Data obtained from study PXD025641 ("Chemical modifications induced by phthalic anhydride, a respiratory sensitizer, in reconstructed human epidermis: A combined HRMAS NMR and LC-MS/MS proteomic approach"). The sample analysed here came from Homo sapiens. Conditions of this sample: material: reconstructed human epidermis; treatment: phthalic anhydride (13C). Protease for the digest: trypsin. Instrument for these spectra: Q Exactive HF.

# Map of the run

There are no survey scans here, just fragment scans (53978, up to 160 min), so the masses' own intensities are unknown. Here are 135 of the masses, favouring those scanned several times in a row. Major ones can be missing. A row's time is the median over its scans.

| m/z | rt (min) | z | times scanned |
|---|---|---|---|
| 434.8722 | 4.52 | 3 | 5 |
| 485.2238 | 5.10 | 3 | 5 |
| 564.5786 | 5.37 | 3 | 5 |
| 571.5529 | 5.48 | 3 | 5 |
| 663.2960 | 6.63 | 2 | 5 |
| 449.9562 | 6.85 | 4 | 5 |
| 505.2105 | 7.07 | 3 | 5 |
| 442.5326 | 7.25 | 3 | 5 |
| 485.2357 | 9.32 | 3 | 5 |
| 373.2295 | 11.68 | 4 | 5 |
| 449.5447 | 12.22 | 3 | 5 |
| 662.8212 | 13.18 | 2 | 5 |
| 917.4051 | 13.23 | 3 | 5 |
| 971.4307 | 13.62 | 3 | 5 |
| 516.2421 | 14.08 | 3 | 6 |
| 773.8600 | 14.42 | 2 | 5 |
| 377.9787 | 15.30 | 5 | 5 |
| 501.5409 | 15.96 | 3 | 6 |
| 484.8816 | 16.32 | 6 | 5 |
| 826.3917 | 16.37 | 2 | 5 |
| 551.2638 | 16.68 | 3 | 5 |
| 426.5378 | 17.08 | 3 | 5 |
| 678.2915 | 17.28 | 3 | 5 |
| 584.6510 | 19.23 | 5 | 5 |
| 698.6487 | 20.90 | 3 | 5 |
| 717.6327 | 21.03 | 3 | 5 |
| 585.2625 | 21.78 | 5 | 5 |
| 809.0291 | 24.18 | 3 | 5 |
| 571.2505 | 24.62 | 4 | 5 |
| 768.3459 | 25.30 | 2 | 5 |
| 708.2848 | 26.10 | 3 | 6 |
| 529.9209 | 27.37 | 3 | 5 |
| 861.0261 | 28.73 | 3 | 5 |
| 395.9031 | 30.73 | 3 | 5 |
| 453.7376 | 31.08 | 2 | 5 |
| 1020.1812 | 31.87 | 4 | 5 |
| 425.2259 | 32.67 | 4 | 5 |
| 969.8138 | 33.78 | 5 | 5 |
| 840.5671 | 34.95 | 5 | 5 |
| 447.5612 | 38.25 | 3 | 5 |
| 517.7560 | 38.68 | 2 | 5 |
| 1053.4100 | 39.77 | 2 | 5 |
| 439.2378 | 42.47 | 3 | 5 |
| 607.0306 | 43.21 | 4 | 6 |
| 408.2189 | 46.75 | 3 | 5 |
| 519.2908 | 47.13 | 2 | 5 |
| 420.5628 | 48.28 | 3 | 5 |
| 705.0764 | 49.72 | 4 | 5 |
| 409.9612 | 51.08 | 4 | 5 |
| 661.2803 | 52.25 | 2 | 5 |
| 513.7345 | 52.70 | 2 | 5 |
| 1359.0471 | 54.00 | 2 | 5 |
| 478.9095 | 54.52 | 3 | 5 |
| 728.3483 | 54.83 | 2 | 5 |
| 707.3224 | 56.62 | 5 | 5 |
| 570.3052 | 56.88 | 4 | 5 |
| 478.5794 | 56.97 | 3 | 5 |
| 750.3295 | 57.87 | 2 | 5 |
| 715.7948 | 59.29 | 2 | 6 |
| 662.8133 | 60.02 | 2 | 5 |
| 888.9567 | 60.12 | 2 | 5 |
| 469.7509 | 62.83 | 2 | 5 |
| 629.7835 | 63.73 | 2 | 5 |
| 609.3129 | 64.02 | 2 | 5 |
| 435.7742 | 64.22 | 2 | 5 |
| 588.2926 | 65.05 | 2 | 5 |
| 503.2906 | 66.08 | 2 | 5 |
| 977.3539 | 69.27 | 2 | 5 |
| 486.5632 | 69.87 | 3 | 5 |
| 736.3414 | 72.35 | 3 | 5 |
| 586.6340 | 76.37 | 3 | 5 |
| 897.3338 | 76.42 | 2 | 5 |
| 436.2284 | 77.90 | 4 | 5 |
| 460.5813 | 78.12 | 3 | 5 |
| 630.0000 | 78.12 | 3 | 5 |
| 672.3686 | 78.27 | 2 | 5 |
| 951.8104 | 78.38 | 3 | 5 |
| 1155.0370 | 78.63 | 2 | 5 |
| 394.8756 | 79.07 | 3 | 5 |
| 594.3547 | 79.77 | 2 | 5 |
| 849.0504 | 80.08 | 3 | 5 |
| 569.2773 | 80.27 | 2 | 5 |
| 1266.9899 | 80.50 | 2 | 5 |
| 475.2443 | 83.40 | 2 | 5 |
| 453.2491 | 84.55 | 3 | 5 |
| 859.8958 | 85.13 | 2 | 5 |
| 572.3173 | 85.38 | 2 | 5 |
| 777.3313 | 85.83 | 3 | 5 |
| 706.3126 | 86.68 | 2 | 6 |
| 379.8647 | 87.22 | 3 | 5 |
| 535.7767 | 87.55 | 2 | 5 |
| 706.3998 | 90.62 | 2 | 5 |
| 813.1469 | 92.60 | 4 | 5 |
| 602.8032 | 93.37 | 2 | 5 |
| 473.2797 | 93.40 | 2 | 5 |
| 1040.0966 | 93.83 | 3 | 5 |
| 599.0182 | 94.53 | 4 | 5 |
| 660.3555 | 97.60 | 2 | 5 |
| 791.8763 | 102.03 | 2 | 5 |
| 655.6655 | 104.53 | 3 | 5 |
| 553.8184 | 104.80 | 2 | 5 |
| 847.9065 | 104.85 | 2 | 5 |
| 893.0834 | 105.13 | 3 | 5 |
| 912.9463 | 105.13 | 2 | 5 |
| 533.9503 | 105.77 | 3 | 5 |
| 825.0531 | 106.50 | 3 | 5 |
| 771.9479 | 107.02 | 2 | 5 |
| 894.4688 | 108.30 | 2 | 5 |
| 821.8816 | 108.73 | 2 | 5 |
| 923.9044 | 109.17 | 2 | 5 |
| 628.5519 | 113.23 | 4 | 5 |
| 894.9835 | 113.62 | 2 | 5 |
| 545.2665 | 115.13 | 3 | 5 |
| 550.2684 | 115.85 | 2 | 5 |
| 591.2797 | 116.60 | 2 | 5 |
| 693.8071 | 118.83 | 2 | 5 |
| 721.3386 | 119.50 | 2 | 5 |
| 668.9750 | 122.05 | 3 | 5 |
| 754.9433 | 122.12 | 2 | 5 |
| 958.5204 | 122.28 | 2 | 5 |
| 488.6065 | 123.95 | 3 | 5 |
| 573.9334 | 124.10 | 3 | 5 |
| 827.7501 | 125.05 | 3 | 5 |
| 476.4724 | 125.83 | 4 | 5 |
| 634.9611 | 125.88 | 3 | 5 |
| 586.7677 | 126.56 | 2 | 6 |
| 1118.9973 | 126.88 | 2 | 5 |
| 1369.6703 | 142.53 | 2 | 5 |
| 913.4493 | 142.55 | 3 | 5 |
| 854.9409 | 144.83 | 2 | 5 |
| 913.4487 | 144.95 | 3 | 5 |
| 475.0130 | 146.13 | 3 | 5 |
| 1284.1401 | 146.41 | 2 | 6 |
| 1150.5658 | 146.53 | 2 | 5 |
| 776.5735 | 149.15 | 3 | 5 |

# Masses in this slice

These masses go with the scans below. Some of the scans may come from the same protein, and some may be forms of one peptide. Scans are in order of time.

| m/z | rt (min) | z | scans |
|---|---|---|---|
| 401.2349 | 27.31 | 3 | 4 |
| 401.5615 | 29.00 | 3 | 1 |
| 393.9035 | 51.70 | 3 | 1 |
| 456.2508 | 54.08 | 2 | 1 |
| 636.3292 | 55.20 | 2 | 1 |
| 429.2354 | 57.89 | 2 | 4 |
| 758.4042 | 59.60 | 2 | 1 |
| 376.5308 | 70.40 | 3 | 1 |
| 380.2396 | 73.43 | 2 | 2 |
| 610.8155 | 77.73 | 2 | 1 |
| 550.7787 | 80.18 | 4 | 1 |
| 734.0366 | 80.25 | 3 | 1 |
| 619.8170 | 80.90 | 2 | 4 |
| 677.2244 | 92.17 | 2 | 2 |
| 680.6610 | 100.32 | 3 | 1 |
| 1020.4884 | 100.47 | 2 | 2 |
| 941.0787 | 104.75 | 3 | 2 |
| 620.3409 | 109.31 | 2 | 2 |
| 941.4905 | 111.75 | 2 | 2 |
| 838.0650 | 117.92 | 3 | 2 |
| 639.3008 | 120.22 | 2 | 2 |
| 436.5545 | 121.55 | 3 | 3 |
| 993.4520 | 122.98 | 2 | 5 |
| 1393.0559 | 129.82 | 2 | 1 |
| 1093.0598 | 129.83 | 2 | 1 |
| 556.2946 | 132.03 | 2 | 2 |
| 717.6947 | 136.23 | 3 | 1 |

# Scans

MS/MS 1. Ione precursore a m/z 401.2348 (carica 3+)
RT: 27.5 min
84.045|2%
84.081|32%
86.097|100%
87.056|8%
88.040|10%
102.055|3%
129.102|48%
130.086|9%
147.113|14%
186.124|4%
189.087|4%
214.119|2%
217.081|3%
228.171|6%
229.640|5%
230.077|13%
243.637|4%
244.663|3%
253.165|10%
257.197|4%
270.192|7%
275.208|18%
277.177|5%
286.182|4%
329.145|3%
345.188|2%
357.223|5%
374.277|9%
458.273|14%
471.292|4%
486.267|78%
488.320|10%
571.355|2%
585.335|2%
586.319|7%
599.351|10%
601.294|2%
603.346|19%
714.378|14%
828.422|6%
Peptide call: LRSEIDNVKK
How sure: 0.99
Other contenders: n/a
Protein: Keratin, type II cytoskeletal 1 (KRT1, P04264) (or a close relative)
Peak annotations: immonium E-H2O 84.045, immonium K-NH3 84.081, immonium L/I 86.097, immonium N 87.056, immonium D 88.040, immonium E 102.055, y1-H2O 129.102, y1-NH3 130.086, y1 147.113, int. NV-CO 186.124, int. SE-CO 189.087, int. NV 214.119, int. SE 217.081, int. VK 228.171, int. DN 230.077, b4²⁺ 243.637, y4²⁺ 244.663, b2-NH3 253.165, y2-H2O 257.197, b2 270.192, y2 275.208, int. DNV 329.145, b3 357.223, y3 374.277, a4 458.273, y4-NH3 471.292, b4 486.267, y4 488.320, a5 571.355, y5-H2O 585.335, y5-NH3 586.319, b5 599.351, y5 603.346, b6 714.378, b7 828.422

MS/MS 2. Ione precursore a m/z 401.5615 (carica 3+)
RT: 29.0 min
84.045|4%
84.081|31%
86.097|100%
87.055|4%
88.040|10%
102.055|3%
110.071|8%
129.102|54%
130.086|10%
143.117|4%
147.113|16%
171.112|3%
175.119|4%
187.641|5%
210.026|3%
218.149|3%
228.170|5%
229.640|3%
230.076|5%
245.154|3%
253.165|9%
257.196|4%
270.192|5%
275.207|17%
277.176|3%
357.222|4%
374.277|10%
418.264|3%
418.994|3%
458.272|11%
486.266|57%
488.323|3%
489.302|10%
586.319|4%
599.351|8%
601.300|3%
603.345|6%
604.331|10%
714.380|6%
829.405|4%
Against scan 1, the neutral mass is about 0.98 Da heavier. Recurring here: scan 1's b2, b3, b4, b5, b6, y1, y2 and y3. Moved by the same mass, divided by the ion's charge: that scan's b7 to 829.405, y4 to 489.302, y4²⁺ to 245.154, y5 to 604.331.
Peptide call: LRSEIDN(+0.98)VKK
How sure: 0.99
Other contenders: n/a
Protein: Keratin, type II cytoskeletal 1 (KRT1, P04264) (or a close relative)
Peak annotations: immonium E-H2O 84.045, immonium K-NH3 84.081, immonium L/I 86.097, immonium D 88.040, immonium E 102.055, y1-H2O 129.102, y1-NH3 130.086, y1 147.113, y3²⁺ 187.641, int. VK 228.170, y4²⁺ 245.154, b2-NH3 253.165, y2-H2O 257.196, b2 270.192, y2 275.207, b3 357.222, y3 374.277, a4 458.272, b4 486.266, y4 489.302, y5-H2O 586.319, b5 599.351, y5 604.331, b6 714.380, b7 829.405

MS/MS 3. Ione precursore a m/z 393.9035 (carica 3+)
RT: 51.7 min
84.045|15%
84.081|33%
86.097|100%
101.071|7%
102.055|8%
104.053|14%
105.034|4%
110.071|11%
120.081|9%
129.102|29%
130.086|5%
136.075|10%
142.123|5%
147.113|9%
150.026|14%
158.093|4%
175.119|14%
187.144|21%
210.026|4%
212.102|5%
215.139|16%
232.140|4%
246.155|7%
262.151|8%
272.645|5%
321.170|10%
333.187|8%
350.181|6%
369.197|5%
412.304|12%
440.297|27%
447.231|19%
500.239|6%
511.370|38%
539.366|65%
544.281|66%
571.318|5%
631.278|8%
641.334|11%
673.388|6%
Peptide call: IRGLVPPNASR
How sure: 0.99
Other contenders: n/a
Protein: Galectin-7 (LGALS7, P47929)
Peak annotations: immonium L/I 86.097, y1-NH3 158.093, y1 175.119, int. PN 212.102, y2 262.151, y5²⁺ 272.645, y6²⁺ 321.170, y3 333.187, a4 412.304, b4 440.297, y4 447.231, a5 511.370, b5 539.366, y5 544.281, y6 641.334

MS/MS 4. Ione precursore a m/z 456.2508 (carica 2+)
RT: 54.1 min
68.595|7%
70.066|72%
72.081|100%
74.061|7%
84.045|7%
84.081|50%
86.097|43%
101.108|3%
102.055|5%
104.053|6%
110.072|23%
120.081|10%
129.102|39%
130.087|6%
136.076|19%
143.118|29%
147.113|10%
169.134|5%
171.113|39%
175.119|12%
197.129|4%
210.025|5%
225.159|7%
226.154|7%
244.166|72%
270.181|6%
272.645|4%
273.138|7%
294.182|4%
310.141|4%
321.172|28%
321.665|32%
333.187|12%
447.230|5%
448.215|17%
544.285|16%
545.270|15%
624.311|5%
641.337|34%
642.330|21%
Peptide call: GLVPPN(+0.98)ASR
How sure: 0.95
Other contenders: n/a
Protein: Galectin-7 (LGALS7, P47929)
Peak annotations: immonium P 70.066, immonium V 72.081, immonium L/I 86.097, a2 143.118, int. VP-CO 169.134, b2 171.113, y1 175.119, int. VP 197.129, b3 270.181, y5²⁺ 273.138, int. VPP 294.182, int. PPN(+0.98) 310.141, y6²⁺ 321.665, y3 333.187, y4 448.215, y5 545.270, y6-H2O 624.311

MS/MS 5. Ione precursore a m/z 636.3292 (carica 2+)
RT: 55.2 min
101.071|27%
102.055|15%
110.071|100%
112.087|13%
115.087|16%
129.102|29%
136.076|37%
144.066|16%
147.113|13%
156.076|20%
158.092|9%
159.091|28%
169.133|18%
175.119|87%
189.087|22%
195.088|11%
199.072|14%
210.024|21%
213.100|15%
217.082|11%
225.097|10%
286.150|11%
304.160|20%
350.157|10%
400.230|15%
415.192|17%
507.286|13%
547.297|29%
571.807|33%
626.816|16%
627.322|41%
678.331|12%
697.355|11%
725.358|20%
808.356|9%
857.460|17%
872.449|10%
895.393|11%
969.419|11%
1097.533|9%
Peptide call: EERGPGVPFQR
How sure: 0.99
Other contenders: n/a
Protein: Galectin-7 (LGALS7, P47929)
Peak annotations: immonium Q 101.071, a1 102.055, immonium R-NH3 112.087, y1-NH3 158.092, y1 175.119, y2-NH3 286.150, b3 415.192, y9²⁺ 507.286, y4 547.297, y10²⁺ 571.807, precursor-H2O²⁺ 627.322, b7 725.358, y8 857.460, b10 1097.533

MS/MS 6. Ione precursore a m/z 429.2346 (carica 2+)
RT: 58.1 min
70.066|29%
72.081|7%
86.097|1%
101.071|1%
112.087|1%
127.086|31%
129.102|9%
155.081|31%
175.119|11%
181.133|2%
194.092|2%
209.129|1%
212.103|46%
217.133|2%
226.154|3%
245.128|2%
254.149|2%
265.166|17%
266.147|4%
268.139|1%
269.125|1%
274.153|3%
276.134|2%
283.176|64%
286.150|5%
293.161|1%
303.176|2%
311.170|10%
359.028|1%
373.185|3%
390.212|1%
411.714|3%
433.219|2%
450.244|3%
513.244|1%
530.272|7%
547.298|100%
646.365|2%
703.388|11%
Against scan 5, this peptide measures about 414.19 Da lighter. Shared peaks include that scan's y1 and y4. Shifted by that mass: scan 5's b7 to 311.170 (b4 here).
Peptide call: GPGVPFQR
How sure: 0.99
Other contenders: n/a
Protein: Galectin-7 (LGALS7, P47929)
Peak annotations: immonium P 70.066, immonium V 72.081, immonium Q 101.071, immonium R-NH3 112.087, a2 127.086, b2 155.081, y1 175.119, b3-H2O 194.092, b3 212.103, int. PF-CO 217.133, int. PF 245.128, int. PGV 254.149, y4²⁺ 274.153, int. FQ 276.134, a4 283.176, y2-NH3 286.150, b4-H2O 293.161, y2 303.176, b4 311.170, int. PFQ 373.185, b5-H2O 390.212, y3-NH3 433.219, y3 450.244, y4-NH3 530.272, y4 547.298, y5 646.365, y6 703.388

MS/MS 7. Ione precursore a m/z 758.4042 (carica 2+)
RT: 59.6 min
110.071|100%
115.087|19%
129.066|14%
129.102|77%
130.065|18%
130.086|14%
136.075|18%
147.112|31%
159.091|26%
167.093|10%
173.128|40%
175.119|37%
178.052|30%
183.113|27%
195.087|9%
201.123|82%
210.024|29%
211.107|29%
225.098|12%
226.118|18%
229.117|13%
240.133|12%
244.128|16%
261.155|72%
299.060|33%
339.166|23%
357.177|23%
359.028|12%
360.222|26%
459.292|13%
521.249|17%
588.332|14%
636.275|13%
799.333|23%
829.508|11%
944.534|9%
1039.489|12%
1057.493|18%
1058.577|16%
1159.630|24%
Peptide call: EVQTNDLKEVVNK
How sure: 0.99
Other contenders: n/a
Protein: Small ribosomal subunit protein eS1 (RPS3A, P61247)
Peak annotations: y1-H2O 129.102, y1-NH3 130.086, y1 147.112, a2 201.123, b2-H2O 211.107, b2 229.117, y2-NH3 244.128, y2 261.155, b3-H2O 339.166, b3 357.177, y3 360.222, y4 459.292, y5 588.332, y7 829.508, y8 944.534, b9-H2O 1039.489, y9 1058.577, y10 1159.630

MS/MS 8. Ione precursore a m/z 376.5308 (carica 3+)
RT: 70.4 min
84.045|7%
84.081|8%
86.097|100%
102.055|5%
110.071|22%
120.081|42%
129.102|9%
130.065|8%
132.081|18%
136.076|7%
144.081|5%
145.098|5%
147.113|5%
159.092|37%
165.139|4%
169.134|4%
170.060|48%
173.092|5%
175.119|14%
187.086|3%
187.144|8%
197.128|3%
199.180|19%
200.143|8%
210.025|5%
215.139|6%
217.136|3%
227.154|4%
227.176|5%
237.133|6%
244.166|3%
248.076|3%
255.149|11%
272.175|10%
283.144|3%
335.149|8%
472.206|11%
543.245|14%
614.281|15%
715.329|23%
Peptide call: WLLTAAHC(+57.02)R
How sure: 0.99
Other contenders: n/a
Protein: Kallikrein-5 (KLK5, Q9Y337) (or a close relative)
Peak annotations: immonium L/I 86.097, immonium H 110.071, int. TA-CO 145.098, immonium W 159.092, int. TA 173.092, y1 175.119, int. LT-CO 187.144, int. LT-H2O 197.128, int. LL-CO 199.180, int. LT 215.139, int. LL 227.176, a2 272.175, y2 335.149, y3 472.206, y4 543.245, y5 614.281, y6 715.329

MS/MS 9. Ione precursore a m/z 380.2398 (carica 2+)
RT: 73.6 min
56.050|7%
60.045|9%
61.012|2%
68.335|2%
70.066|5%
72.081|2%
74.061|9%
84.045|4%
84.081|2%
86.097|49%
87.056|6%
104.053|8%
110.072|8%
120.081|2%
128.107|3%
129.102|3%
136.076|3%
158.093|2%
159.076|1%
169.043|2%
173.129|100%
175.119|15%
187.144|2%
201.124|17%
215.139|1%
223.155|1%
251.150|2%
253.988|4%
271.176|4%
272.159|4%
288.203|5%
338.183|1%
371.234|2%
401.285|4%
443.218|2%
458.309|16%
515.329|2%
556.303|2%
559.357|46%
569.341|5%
Peptide call: SLTGLIR
How sure: 0.99
Other contenders: n/a
Protein: Plakophilin-3 (PKP3, Q9Y446)
Peak annotations: a1 60.045, immonium T 74.061, immonium L/I 86.097, y1-NH3 158.093, int. TG 159.076, a2 173.129, y1 175.119, int. LT-CO 187.144, b2 201.124, int. LT 215.139, y2-NH3 271.176, int. LTG 272.159, y2 288.203, precursor-H2O²⁺ 371.234, y3 401.285, y4 458.309, y5 559.357

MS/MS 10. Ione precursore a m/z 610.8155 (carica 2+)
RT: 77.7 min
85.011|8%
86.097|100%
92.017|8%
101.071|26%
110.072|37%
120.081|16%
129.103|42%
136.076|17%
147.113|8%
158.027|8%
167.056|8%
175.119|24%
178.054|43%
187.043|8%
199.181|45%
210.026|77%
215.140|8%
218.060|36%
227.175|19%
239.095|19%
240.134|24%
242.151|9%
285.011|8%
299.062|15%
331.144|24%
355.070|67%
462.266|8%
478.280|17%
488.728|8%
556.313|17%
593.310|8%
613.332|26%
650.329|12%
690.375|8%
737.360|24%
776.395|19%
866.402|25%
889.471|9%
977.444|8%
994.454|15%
Peptide call: LLQESGN(+0.98)GFVR
How sure: 0.99
Other contenders: n/a
Protein: 1-phosphatidylinositol 4,5-bisphosphate phosphodiesterase delta-1 (PLCD1, P51178)
Peak annotations: immonium L/I 86.097, immonium Q 101.071, immonium F 120.081, y1 175.119, a2 199.181, b2 227.175, y4 478.280, y9-H2O²⁺ 488.728, y5 593.310, y6 650.329, y7 737.360, y8 866.402, y9-NH3 977.444, y9 994.454

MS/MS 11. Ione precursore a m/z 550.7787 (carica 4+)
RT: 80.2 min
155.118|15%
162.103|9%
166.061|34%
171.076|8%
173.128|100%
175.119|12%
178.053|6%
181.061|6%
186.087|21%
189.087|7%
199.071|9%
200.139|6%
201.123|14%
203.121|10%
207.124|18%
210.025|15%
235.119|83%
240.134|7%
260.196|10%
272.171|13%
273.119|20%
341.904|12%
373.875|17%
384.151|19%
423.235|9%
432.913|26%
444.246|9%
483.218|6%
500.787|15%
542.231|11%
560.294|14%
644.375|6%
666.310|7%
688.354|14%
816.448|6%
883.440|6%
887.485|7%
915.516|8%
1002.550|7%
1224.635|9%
Peptide call: SIPHPGYSHPGHSNDLMLIK
How sure: 0.60
Other contenders: n/a
Protein: Kallikrein-5 (KLK5, Q9Y337), if the peptide is right
Peak annotations: a2 173.128, b2 201.123, y2 260.196, y16²⁺ 883.440, y11 1224.635

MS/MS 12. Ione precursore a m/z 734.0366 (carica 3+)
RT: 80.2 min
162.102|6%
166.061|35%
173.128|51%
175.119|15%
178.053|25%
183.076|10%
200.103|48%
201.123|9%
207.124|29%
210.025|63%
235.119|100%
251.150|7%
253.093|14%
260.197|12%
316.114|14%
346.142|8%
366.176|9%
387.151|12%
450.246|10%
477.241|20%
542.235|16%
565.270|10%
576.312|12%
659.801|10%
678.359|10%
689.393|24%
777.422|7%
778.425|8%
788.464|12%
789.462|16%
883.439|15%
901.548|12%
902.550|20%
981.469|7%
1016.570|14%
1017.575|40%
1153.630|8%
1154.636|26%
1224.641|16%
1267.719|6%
Peptide call: SIPHPGYSHPGHSNDLMLIK
How sure: 0.60
Other contenders: n/a
Protein: Kallikrein-5 (KLK5, Q9Y337), if the peptide is right
Peak annotations: a2 173.128, b2 201.123, y2 260.197, y16²⁺ 883.439, y11 1224.641

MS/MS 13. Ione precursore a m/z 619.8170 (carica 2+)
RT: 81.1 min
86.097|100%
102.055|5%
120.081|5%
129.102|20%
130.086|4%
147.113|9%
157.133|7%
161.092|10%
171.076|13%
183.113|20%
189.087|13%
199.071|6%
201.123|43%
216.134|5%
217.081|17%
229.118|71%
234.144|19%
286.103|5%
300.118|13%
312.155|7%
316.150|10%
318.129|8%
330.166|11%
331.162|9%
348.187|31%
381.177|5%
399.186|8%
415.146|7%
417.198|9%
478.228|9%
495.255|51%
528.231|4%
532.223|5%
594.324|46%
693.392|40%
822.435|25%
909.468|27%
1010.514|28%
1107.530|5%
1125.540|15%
Peptide call: LDTSEVVFNSK
How sure: 0.99
Other contenders: n/a
Protein: Galectin-7 (LGALS7, P47929)
Peak annotations: immonium L/I 86.097, immonium E 102.055, immonium F 120.081, y1-H2O 129.102, y1-NH3 130.086, y1 147.113, int. TS-CO 161.092, int. TS-H2O 171.076, int. TS 189.087, int. DT-H2O 199.071, a2 201.123, y2-H2O 216.134, int. DT 217.081, b2 229.118, y2 234.144, int. TSE-H2O 300.118, b3-H2O 312.155, int. SEV 316.150, int. TSE 318.129, b3 330.166, y3-NH3 331.162, y3 348.187, b4-H2O 399.186, b4 417.198, y4-NH3 478.228, y4 495.255, b5-H2O 528.231, y5 594.324, y6 693.392, y7 822.435, y8 909.468, y9 1010.514, y10-H2O 1107.530, y10 1125.540

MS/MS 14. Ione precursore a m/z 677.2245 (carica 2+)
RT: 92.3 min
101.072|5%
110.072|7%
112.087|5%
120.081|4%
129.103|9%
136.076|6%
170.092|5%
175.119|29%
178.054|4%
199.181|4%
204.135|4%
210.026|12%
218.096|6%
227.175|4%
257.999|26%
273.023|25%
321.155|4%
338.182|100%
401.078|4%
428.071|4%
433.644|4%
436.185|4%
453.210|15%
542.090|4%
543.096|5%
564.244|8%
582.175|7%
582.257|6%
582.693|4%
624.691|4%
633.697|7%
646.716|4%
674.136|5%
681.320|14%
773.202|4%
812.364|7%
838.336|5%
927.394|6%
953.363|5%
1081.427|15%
Peptide call: NMQDMVEDYR, carrying an iron(III) ion in place of three protons (+52.911 Da) at an undetermined site
How sure: 0.90
Other contenders: n/a
Protein: Keratin, type II cytoskeletal 1 (KRT1, P04264) (or a close relative)
Peak annotations: immonium Q 101.072, immonium R-NH3 112.087, immonium Y 136.076, y1 175.119, a2 218.096, y2-NH3 321.155, y2 338.182, y3-NH3 436.185, y3 453.210, b4 542.090, y4-H2O 564.244, y4 582.257, y5 681.320, y6 812.364

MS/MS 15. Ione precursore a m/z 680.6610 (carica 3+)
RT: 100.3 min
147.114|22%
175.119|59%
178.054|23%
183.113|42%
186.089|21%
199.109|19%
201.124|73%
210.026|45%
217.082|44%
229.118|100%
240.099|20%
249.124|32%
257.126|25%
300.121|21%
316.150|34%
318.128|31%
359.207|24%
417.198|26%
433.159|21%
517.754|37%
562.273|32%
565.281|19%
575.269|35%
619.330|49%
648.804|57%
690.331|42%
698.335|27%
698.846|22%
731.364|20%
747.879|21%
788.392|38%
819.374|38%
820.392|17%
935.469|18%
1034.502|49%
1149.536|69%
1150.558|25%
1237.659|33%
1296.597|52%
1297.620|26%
Against scan 13, this peptide measures about 801.34 Da heavier. Recurring here: that scan's b2 and b4. Moved by the same mass: scan 13's y3 to 1149.536 (y10 here), y4 to 1296.597 (y11 here).
Peptide call: LDTSEVVFN(+0.98)SKEQGSWGR
How sure: 0.99
Other contenders: n/a
Protein: Galectin-7 (LGALS7, P47929)
Peak annotations: y1 175.119, int. QG 186.089, a2 201.124, int. DT 217.082, b2 229.118, int. TSE-H2O 300.121, int. SEV 316.150, int. TSE 318.128, b4 417.198, int. DTSE 433.159, y9²⁺ 517.754, y5 562.273, y10²⁺ 575.269, y11²⁺ 648.804, y6 690.331, y12²⁺ 698.335, y7 819.374, y9 1034.502, y10 1149.536, y11 1296.597

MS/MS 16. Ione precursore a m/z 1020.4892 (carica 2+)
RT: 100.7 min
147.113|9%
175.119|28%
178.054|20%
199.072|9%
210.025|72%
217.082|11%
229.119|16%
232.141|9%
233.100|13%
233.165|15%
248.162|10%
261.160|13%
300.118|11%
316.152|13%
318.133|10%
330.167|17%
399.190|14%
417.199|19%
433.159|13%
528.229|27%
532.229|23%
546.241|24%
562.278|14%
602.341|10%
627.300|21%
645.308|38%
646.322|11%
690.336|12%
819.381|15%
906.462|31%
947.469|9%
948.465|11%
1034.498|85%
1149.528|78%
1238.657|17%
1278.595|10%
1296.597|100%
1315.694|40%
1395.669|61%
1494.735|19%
The same neutral mass as scan 15, at another charge and at about the same time. Shared peaks include scan 15's b4, y1, y5, y6, y7, y9, y10 and y11.
Peptide call: LDTSEVVFN(+0.98)SKEQGSWGR
How sure: 0.99
Other contenders: n/a
Protein: Galectin-7 (LGALS7, P47929)
Peak annotations: y1 175.119, int. DT-H2O 199.072, int. DT 217.082, b2 229.119, y2 232.141, int. SEV 316.152, b3 330.167, b4-H2O 399.190, b4 417.199, int. DTSE 433.159, b5-H2O 528.229, b5 546.241, y5 562.278, b6-H2O 627.300, b6 645.308, y6 690.336, y7 819.381, y8 947.469, y9 1034.498, y10 1149.528, y11-H2O 1278.595, y11 1296.597, y12 1395.669, y13 1494.735

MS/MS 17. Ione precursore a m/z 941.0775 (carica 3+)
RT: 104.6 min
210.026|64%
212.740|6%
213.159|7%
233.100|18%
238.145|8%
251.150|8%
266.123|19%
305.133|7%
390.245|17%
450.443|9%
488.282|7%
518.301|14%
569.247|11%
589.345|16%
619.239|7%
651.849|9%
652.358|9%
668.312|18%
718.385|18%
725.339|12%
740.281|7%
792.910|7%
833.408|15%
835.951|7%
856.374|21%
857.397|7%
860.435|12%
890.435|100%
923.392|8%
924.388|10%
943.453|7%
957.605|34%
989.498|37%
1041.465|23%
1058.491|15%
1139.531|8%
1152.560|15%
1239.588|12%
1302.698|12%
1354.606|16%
Peptide call: unidentified

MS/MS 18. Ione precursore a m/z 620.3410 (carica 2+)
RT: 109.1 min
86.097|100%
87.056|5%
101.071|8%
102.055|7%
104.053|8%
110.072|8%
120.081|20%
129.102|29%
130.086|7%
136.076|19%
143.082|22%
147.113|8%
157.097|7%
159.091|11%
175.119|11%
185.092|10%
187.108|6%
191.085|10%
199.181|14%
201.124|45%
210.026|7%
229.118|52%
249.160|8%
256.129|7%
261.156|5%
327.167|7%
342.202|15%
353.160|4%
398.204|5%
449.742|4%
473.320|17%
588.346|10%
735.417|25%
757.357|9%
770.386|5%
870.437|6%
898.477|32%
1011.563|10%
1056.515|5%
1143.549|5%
Peptide call: DLLYFDGLRK
How sure: 0.99
Other contenders: n/a
Protein: Plakophilin-3 (PKP3, Q9Y446)
Peak annotations: immonium L/I 86.097, immonium F 120.081, y1-H2O 129.102, y1-NH3 130.086, immonium Y 136.076, y1 147.113, a2 201.124, b2 229.118, b3 342.202, y7²⁺ 449.742, y4 473.320, y5 588.346, y6 735.417, y7 898.477, y8 1011.563

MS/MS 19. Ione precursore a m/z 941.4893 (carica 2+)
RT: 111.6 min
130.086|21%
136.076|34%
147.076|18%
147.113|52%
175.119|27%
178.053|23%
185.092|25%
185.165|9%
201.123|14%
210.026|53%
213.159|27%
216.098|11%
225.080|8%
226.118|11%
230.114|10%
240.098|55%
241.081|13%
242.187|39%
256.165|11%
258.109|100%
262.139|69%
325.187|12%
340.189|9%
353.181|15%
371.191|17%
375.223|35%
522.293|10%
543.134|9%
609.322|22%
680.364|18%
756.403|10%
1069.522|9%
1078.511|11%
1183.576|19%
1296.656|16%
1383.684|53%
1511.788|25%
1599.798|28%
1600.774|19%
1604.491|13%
Peptide call: EQIKSLNNQFASFIDK
How sure: 0.99
Other contenders: n/a
Protein: Keratin, type II cytoskeletal 1 (KRT1, P04264) (or a close relative)
Peak annotations: y1-NH3 130.086, y1 147.113, int. SL 201.123, a2 230.114, b2-H2O 240.098, b2-NH3 241.081, int. IK 242.187, b2 258.109, y2 262.139, b3-H2O 353.181, b3 371.191, y3 375.223, y4 522.293, y5 609.322, y6 680.364, y13²⁺ 756.403, y9 1069.522, y10 1183.576, y11 1296.656, y12 1383.684, y13 1511.788

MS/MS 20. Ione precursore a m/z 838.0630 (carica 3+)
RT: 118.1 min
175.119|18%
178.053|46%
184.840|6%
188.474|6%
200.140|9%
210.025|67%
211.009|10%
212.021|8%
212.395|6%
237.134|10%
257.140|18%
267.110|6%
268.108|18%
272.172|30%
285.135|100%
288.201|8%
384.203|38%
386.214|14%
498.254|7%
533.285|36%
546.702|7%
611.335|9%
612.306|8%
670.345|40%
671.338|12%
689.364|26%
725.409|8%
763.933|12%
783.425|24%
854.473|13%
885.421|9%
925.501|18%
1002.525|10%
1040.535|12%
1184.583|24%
Peptide call: FHVN(+0.98)LLC(+57.02)GEEQGSDAALHFNPR
How sure: 0.50
Other contenders: FHVNLLC(+57.02)GEEQGSDAALHFNPR isolated at M+1 (prob. 0.25); FHVNLLC(+57.02)GEEQ(+0.98)GSDAALHFNPR (prob. 0.05)
Protein: Galectin-7 (LGALS7, P47929)
Peak annotations (top candidate): y1 175.119, int. HV 237.134, a2 257.140, y2 272.172, b2 285.135, b3 384.203, y3 386.214, y4 533.285, b5 612.306, y5 670.345, b6 725.409, y6 783.425, y7 854.473, b7 885.421, y8 925.501, y9 1040.535, y11 1184.583

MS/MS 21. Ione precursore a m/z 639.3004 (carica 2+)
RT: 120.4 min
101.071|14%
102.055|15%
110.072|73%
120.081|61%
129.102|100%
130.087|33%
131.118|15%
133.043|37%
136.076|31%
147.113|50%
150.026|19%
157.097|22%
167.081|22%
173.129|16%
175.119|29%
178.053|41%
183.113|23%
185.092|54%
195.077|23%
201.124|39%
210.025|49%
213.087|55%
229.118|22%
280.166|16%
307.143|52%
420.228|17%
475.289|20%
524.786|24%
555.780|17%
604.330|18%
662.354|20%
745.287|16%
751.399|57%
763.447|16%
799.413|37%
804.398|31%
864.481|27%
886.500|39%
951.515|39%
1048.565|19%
Peptide call: TAEQHSFGIC(+57.02)K
How sure: 0.90
Other contenders: n/a
Protein: Putative Polycomb group protein ASXL3 (ASXL3, Q9C0F0)
Peak annotations: immonium Q 101.071, immonium E 102.055, immonium H 110.072, immonium F 120.081, y1-H2O 129.102, y1-NH3 130.087, immonium C(cam) 133.043, y1 147.113, y2 307.143, y3 420.228
Probable co-eluting peptide: LDPSIFESLQK/2 at m/z 638.84, with b2 229.118, y4 475.289, y5 604.330, y6 751.399, y7 864.481, y8 951.515, y9 1048.565

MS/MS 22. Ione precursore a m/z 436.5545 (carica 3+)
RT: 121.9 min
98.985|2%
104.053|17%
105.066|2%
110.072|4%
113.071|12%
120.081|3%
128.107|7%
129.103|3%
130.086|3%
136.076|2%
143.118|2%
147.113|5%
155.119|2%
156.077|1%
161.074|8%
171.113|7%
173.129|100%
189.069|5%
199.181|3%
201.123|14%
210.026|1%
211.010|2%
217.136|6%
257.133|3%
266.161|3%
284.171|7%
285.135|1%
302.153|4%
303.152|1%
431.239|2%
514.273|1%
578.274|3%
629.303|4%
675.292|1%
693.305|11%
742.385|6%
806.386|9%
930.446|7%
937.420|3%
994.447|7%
Peptide call: SIIGMIDM(+15.99)FHK
How sure: 0.99
Other contenders: n/a
Protein: Protein S100-A7 (S100A7, P31151) (or a close relative)
Peak annotations: immonium M 104.053, immonium H 110.072, immonium F 120.081, y1-H2O 129.103, y1-NH3 130.086, int. IG-CO 143.118, y1 147.113, int. GM-CO 161.074, int. IG 171.113, a2 173.129, int. GM 189.069, b2 201.123, y2-H2O 266.161, y2 284.171, int. FH 285.135, int. IGM 302.153, y3 431.239, y4-CH4SO 514.273, y4 578.274, y5-CH4SO 629.303, y5-H2O 675.292, y5 693.305, y6-CH4SO 742.385, y6 806.386, y8-CH4SO 930.446, y7 937.420, y8 994.447

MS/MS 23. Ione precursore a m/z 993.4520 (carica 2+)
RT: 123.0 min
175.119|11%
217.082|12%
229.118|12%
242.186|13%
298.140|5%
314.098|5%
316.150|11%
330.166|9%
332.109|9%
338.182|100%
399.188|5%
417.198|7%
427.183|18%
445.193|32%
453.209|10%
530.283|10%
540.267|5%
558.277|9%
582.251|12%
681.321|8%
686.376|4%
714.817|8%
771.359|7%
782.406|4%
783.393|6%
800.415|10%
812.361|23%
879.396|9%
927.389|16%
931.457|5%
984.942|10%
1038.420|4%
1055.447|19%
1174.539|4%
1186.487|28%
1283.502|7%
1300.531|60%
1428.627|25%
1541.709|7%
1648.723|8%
Relative to scan 14, the neutral mass is about 632.45 Da heavier. Recurring here: scan 14's y1, y2, y3, y4, y5 and y6. Moved by the same mass: scan 14's b4 to 1174.539 (b10 here).
Peptide call: LDSELKNMQDMVEDYR
How sure: 0.99
Other contenders: n/a
Protein: Keratin, type II cytoskeletal 1 (KRT1, P04264) (or a close relative)
Peak annotations: y1 175.119, int. SE 217.082, b2 229.118, int. LK 242.186, b3-H2O 298.140, int. DSE-H2O 314.098, b3 316.150, int. SEL 330.166, int. DSE 332.109, y2 338.182, a4 417.198, b4-H2O 427.183, b4 445.193, y3 453.209, a5 530.283, b5-H2O 540.267, b5 558.277, y4 582.251, y5 681.321, b6 686.376, y11²⁺ 714.817, y12²⁺ 771.359, b7-H2O 782.406, b7-NH3 783.393, b7 800.415, y6 812.361, y14²⁺ 879.396, y7 927.389, b8 931.457, precursor-NH3²⁺ 984.942, y8-NH3 1038.420, y8 1055.447, b10 1174.539, y9 1186.487, y10-NH3 1283.502, y10 1300.531, y11 1428.627, y12 1541.709, b14 1648.723

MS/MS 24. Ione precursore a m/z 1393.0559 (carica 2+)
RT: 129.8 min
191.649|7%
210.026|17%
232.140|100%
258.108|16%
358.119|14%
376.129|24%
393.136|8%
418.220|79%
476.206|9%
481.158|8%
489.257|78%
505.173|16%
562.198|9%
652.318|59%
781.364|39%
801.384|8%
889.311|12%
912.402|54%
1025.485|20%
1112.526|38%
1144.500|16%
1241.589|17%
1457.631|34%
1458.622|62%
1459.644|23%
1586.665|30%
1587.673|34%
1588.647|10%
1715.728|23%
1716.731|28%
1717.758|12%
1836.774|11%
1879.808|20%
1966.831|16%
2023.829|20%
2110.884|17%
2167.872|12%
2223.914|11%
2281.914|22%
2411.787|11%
Peptide call: C(+57.02)SQEGGGSGSYEEGC(+57.02)QSLMEYAWGR
How sure: 0.99
Other contenders: n/a
Protein: p53 apoptosis effector related to PMP-22 (PERP, Q96FX8)
Peak annotations: y2 232.140, int. QE 258.108, b3-H2O 358.119, b3 376.129, y3 418.220, y4 489.257, b4 505.173, b5 562.198, y5 652.318, y6 781.364, b10-H2O 889.311, y7 912.402, y8 1025.485, y9 1112.526, y12 1457.631, y13 1586.665, y13 13C 1587.673, y14 1715.728, y14 13C 1716.731, y20 2223.914

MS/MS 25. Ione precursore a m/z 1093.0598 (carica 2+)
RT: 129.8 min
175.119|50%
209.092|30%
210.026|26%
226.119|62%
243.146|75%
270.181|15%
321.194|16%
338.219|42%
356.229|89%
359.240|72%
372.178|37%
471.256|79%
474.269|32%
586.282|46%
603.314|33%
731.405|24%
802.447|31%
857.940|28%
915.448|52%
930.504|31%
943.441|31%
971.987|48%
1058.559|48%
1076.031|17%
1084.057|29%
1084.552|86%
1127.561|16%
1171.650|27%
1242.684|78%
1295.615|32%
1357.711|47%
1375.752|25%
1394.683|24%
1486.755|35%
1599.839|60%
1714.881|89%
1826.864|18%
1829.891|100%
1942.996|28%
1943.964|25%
Peptide call: NKLN(+0.98)DLEDALQQAKEDLAR
How sure: 0.99
Other contenders: n/a
Protein: Keratin, type II cytoskeletal 1 (KRT1, P04264) (or a close relative)
Peak annotations: y1 175.119, b2-NH3 226.119, b2 243.146, b3-H2O 338.219, b3 356.229, y3 359.240, b4 471.256, y4 474.269, b5 586.282, y5 603.314, y6 731.405, y7 802.447, y15²⁺ 857.940, y16²⁺ 915.448, y8 930.504, b8 943.441, y17²⁺ 971.987, y9 1058.559, precursor-H2O²⁺ 1084.057, precursor-NH3²⁺ 1084.552, b10 1127.561, y10 1171.650, y11 1242.684, y12 1357.711, y13 1486.755, y14 1599.839, y15 1714.881, b16 1826.864, y16 1829.891, y17 1942.996

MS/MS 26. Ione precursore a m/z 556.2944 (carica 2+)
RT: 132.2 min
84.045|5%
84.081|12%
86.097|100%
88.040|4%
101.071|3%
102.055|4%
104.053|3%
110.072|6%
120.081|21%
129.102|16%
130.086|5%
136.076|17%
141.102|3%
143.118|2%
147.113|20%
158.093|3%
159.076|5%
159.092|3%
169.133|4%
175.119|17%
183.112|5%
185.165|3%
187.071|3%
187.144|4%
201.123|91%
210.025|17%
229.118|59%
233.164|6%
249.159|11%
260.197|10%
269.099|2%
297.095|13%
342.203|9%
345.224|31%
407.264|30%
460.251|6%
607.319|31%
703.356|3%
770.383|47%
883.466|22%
Against scan 18, the neutral mass is about 128.09 Da lighter. Recurring here: scan 18's b2 and b3. Shifted by that mass: that scan's y4 to 345.224 (y3 here), y5 to 460.251 (y4 here), y6 to 607.319 (y5 here), y7 to 770.383 (y6 here), y8 to 883.466 (y7 here).
Peptide call: DLLYFDGLR
How sure: 0.99
Other contenders: n/a
Protein: Plakophilin-3 (PKP3, Q9Y446)
Peak annotations: immonium L/I 86.097, a1 88.040, immonium F 120.081, immonium Y 136.076, y1-NH3 158.093, y1 175.119, a2 201.123, b2 229.118, b3 342.203, y3 345.224, y4 460.251, y5 607.319, y6 770.383, y7 883.466

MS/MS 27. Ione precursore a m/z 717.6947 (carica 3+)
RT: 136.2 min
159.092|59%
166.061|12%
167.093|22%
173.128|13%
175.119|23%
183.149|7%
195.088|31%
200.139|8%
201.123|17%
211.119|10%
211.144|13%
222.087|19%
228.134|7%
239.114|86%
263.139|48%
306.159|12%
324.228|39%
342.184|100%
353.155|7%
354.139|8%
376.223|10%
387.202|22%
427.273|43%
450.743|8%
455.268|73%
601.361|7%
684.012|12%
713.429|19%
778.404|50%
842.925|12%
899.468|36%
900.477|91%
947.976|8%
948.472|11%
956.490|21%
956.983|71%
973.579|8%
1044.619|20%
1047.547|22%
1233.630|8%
Peptide call: THN(+0.98)LEPYFESFINNLRR
How sure: 0.70
Other contenders: THNLEPYFESFINNLRR isolated at M+1 (prob. 0.20)
Protein: Keratin, type II cytoskeletal 1 (KRT1, P04264) (or a close relative)
Peak annotations (top candidate): y1 175.119, a2 211.119, b2 239.114, b3 354.139, y3-NH3 427.273, y16³⁺ 684.012, y12²⁺ 778.404, y13²⁺ 842.925, y14²⁺ 899.468, y15-H2O²⁺ 947.976, y15-NH3²⁺ 948.472, y15²⁺ 956.983

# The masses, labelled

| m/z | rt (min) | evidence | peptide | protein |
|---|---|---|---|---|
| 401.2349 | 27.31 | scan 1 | LRSEIDNVKK | KRT1 (or a close relative) |
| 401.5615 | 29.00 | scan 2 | LRSEIDN(+0.98)VKK | KRT1 (or a close relative) |
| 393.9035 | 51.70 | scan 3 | IRGLVPPNASR | LGALS7 |
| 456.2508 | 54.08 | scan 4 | GLVPPN(+0.98)ASR | LGALS7 |
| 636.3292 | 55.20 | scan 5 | EERGPGVPFQR | LGALS7 |
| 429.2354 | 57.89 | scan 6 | GPGVPFQR | LGALS7 |
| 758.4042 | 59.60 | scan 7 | EVQTNDLKEVVNK | RPS3A |
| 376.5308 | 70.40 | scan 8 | WLLTAAHC(+57.02)R | KLK5 (or a close relative) |
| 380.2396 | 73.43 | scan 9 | SLTGLIR | PKP3 |
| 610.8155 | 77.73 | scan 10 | LLQESGN(+0.98)GFVR | PLCD1 |
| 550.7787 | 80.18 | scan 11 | SIPHPGYSHPGHSNDLMLIK (uncertain) | KLK5, if the peptide is right |
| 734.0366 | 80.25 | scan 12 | SIPHPGYSHPGHSNDLMLIK (uncertain) | KLK5, if the peptide is right |
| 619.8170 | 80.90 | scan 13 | LDTSEVVFNSK | LGALS7 |
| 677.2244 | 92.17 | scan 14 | NMQDMVEDYR with an iron(III) ion in place of three protons (+52.911 Da) (unlocalised) | KRT1 (or a close relative) |
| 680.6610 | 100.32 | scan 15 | LDTSEVVFN(+0.98)SKEQGSWGR | LGALS7 |
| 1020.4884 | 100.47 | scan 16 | LDTSEVVFN(+0.98)SKEQGSWGR | LGALS7 |
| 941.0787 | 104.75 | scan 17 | unknown | - |
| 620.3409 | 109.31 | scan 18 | DLLYFDGLRK | PKP3 |
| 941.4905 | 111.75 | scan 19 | EQIKSLNNQFASFIDK | KRT1 (or a close relative) |
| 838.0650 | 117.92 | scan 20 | FHVN(+0.98)LLC(+57.02)GEEQGSDAALHFNPR (modification uncertain) | LGALS7 |
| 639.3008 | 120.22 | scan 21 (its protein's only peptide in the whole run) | TAEQHSFGIC(+57.02)K | ASXL3 (rests on one peptide) |
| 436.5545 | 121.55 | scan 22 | SIIGMIDM(+15.99)FHK | S100A7 (or a close relative) |
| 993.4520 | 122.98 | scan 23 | LDSELKNMQDMVEDYR | KRT1 (or a close relative) |
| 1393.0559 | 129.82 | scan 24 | C(+57.02)SQEGGGSGSYEEGC(+57.02)QSLMEYAWGR | PERP |
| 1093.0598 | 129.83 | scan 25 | NKLN(+0.98)DLEDALQQAKEDLAR | KRT1 (or a close relative) |
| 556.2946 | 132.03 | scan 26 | DLLYFDGLR | PKP3 |
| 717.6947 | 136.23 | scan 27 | THN(+0.98)LEPYFESFINNLRR (uncertain) | KRT1 (or a close relative) |

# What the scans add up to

- Scans 1, 2, 14, 19, 23, 25 and 27: 6 peptides of Keratin, type II cytoskeletal 1 (KRT1, P04264). These scans cover residues 182-197, 224-240, 252-267, 408-417 and 442-460 of its 644 residues.
- Scans 3, 4, 5, 6, 13, 15, 16 and 20: 7 peptides of Galectin-7 (LGALS7, P47929). These scans cover residues 22-83 of its 136 residues.
- Scans 9, 18 and 26: 3 peptides of Plakophilin-3 (PKP3, Q9Y446). These scans cover residues 674-680 and 738-747 of its 797 residues.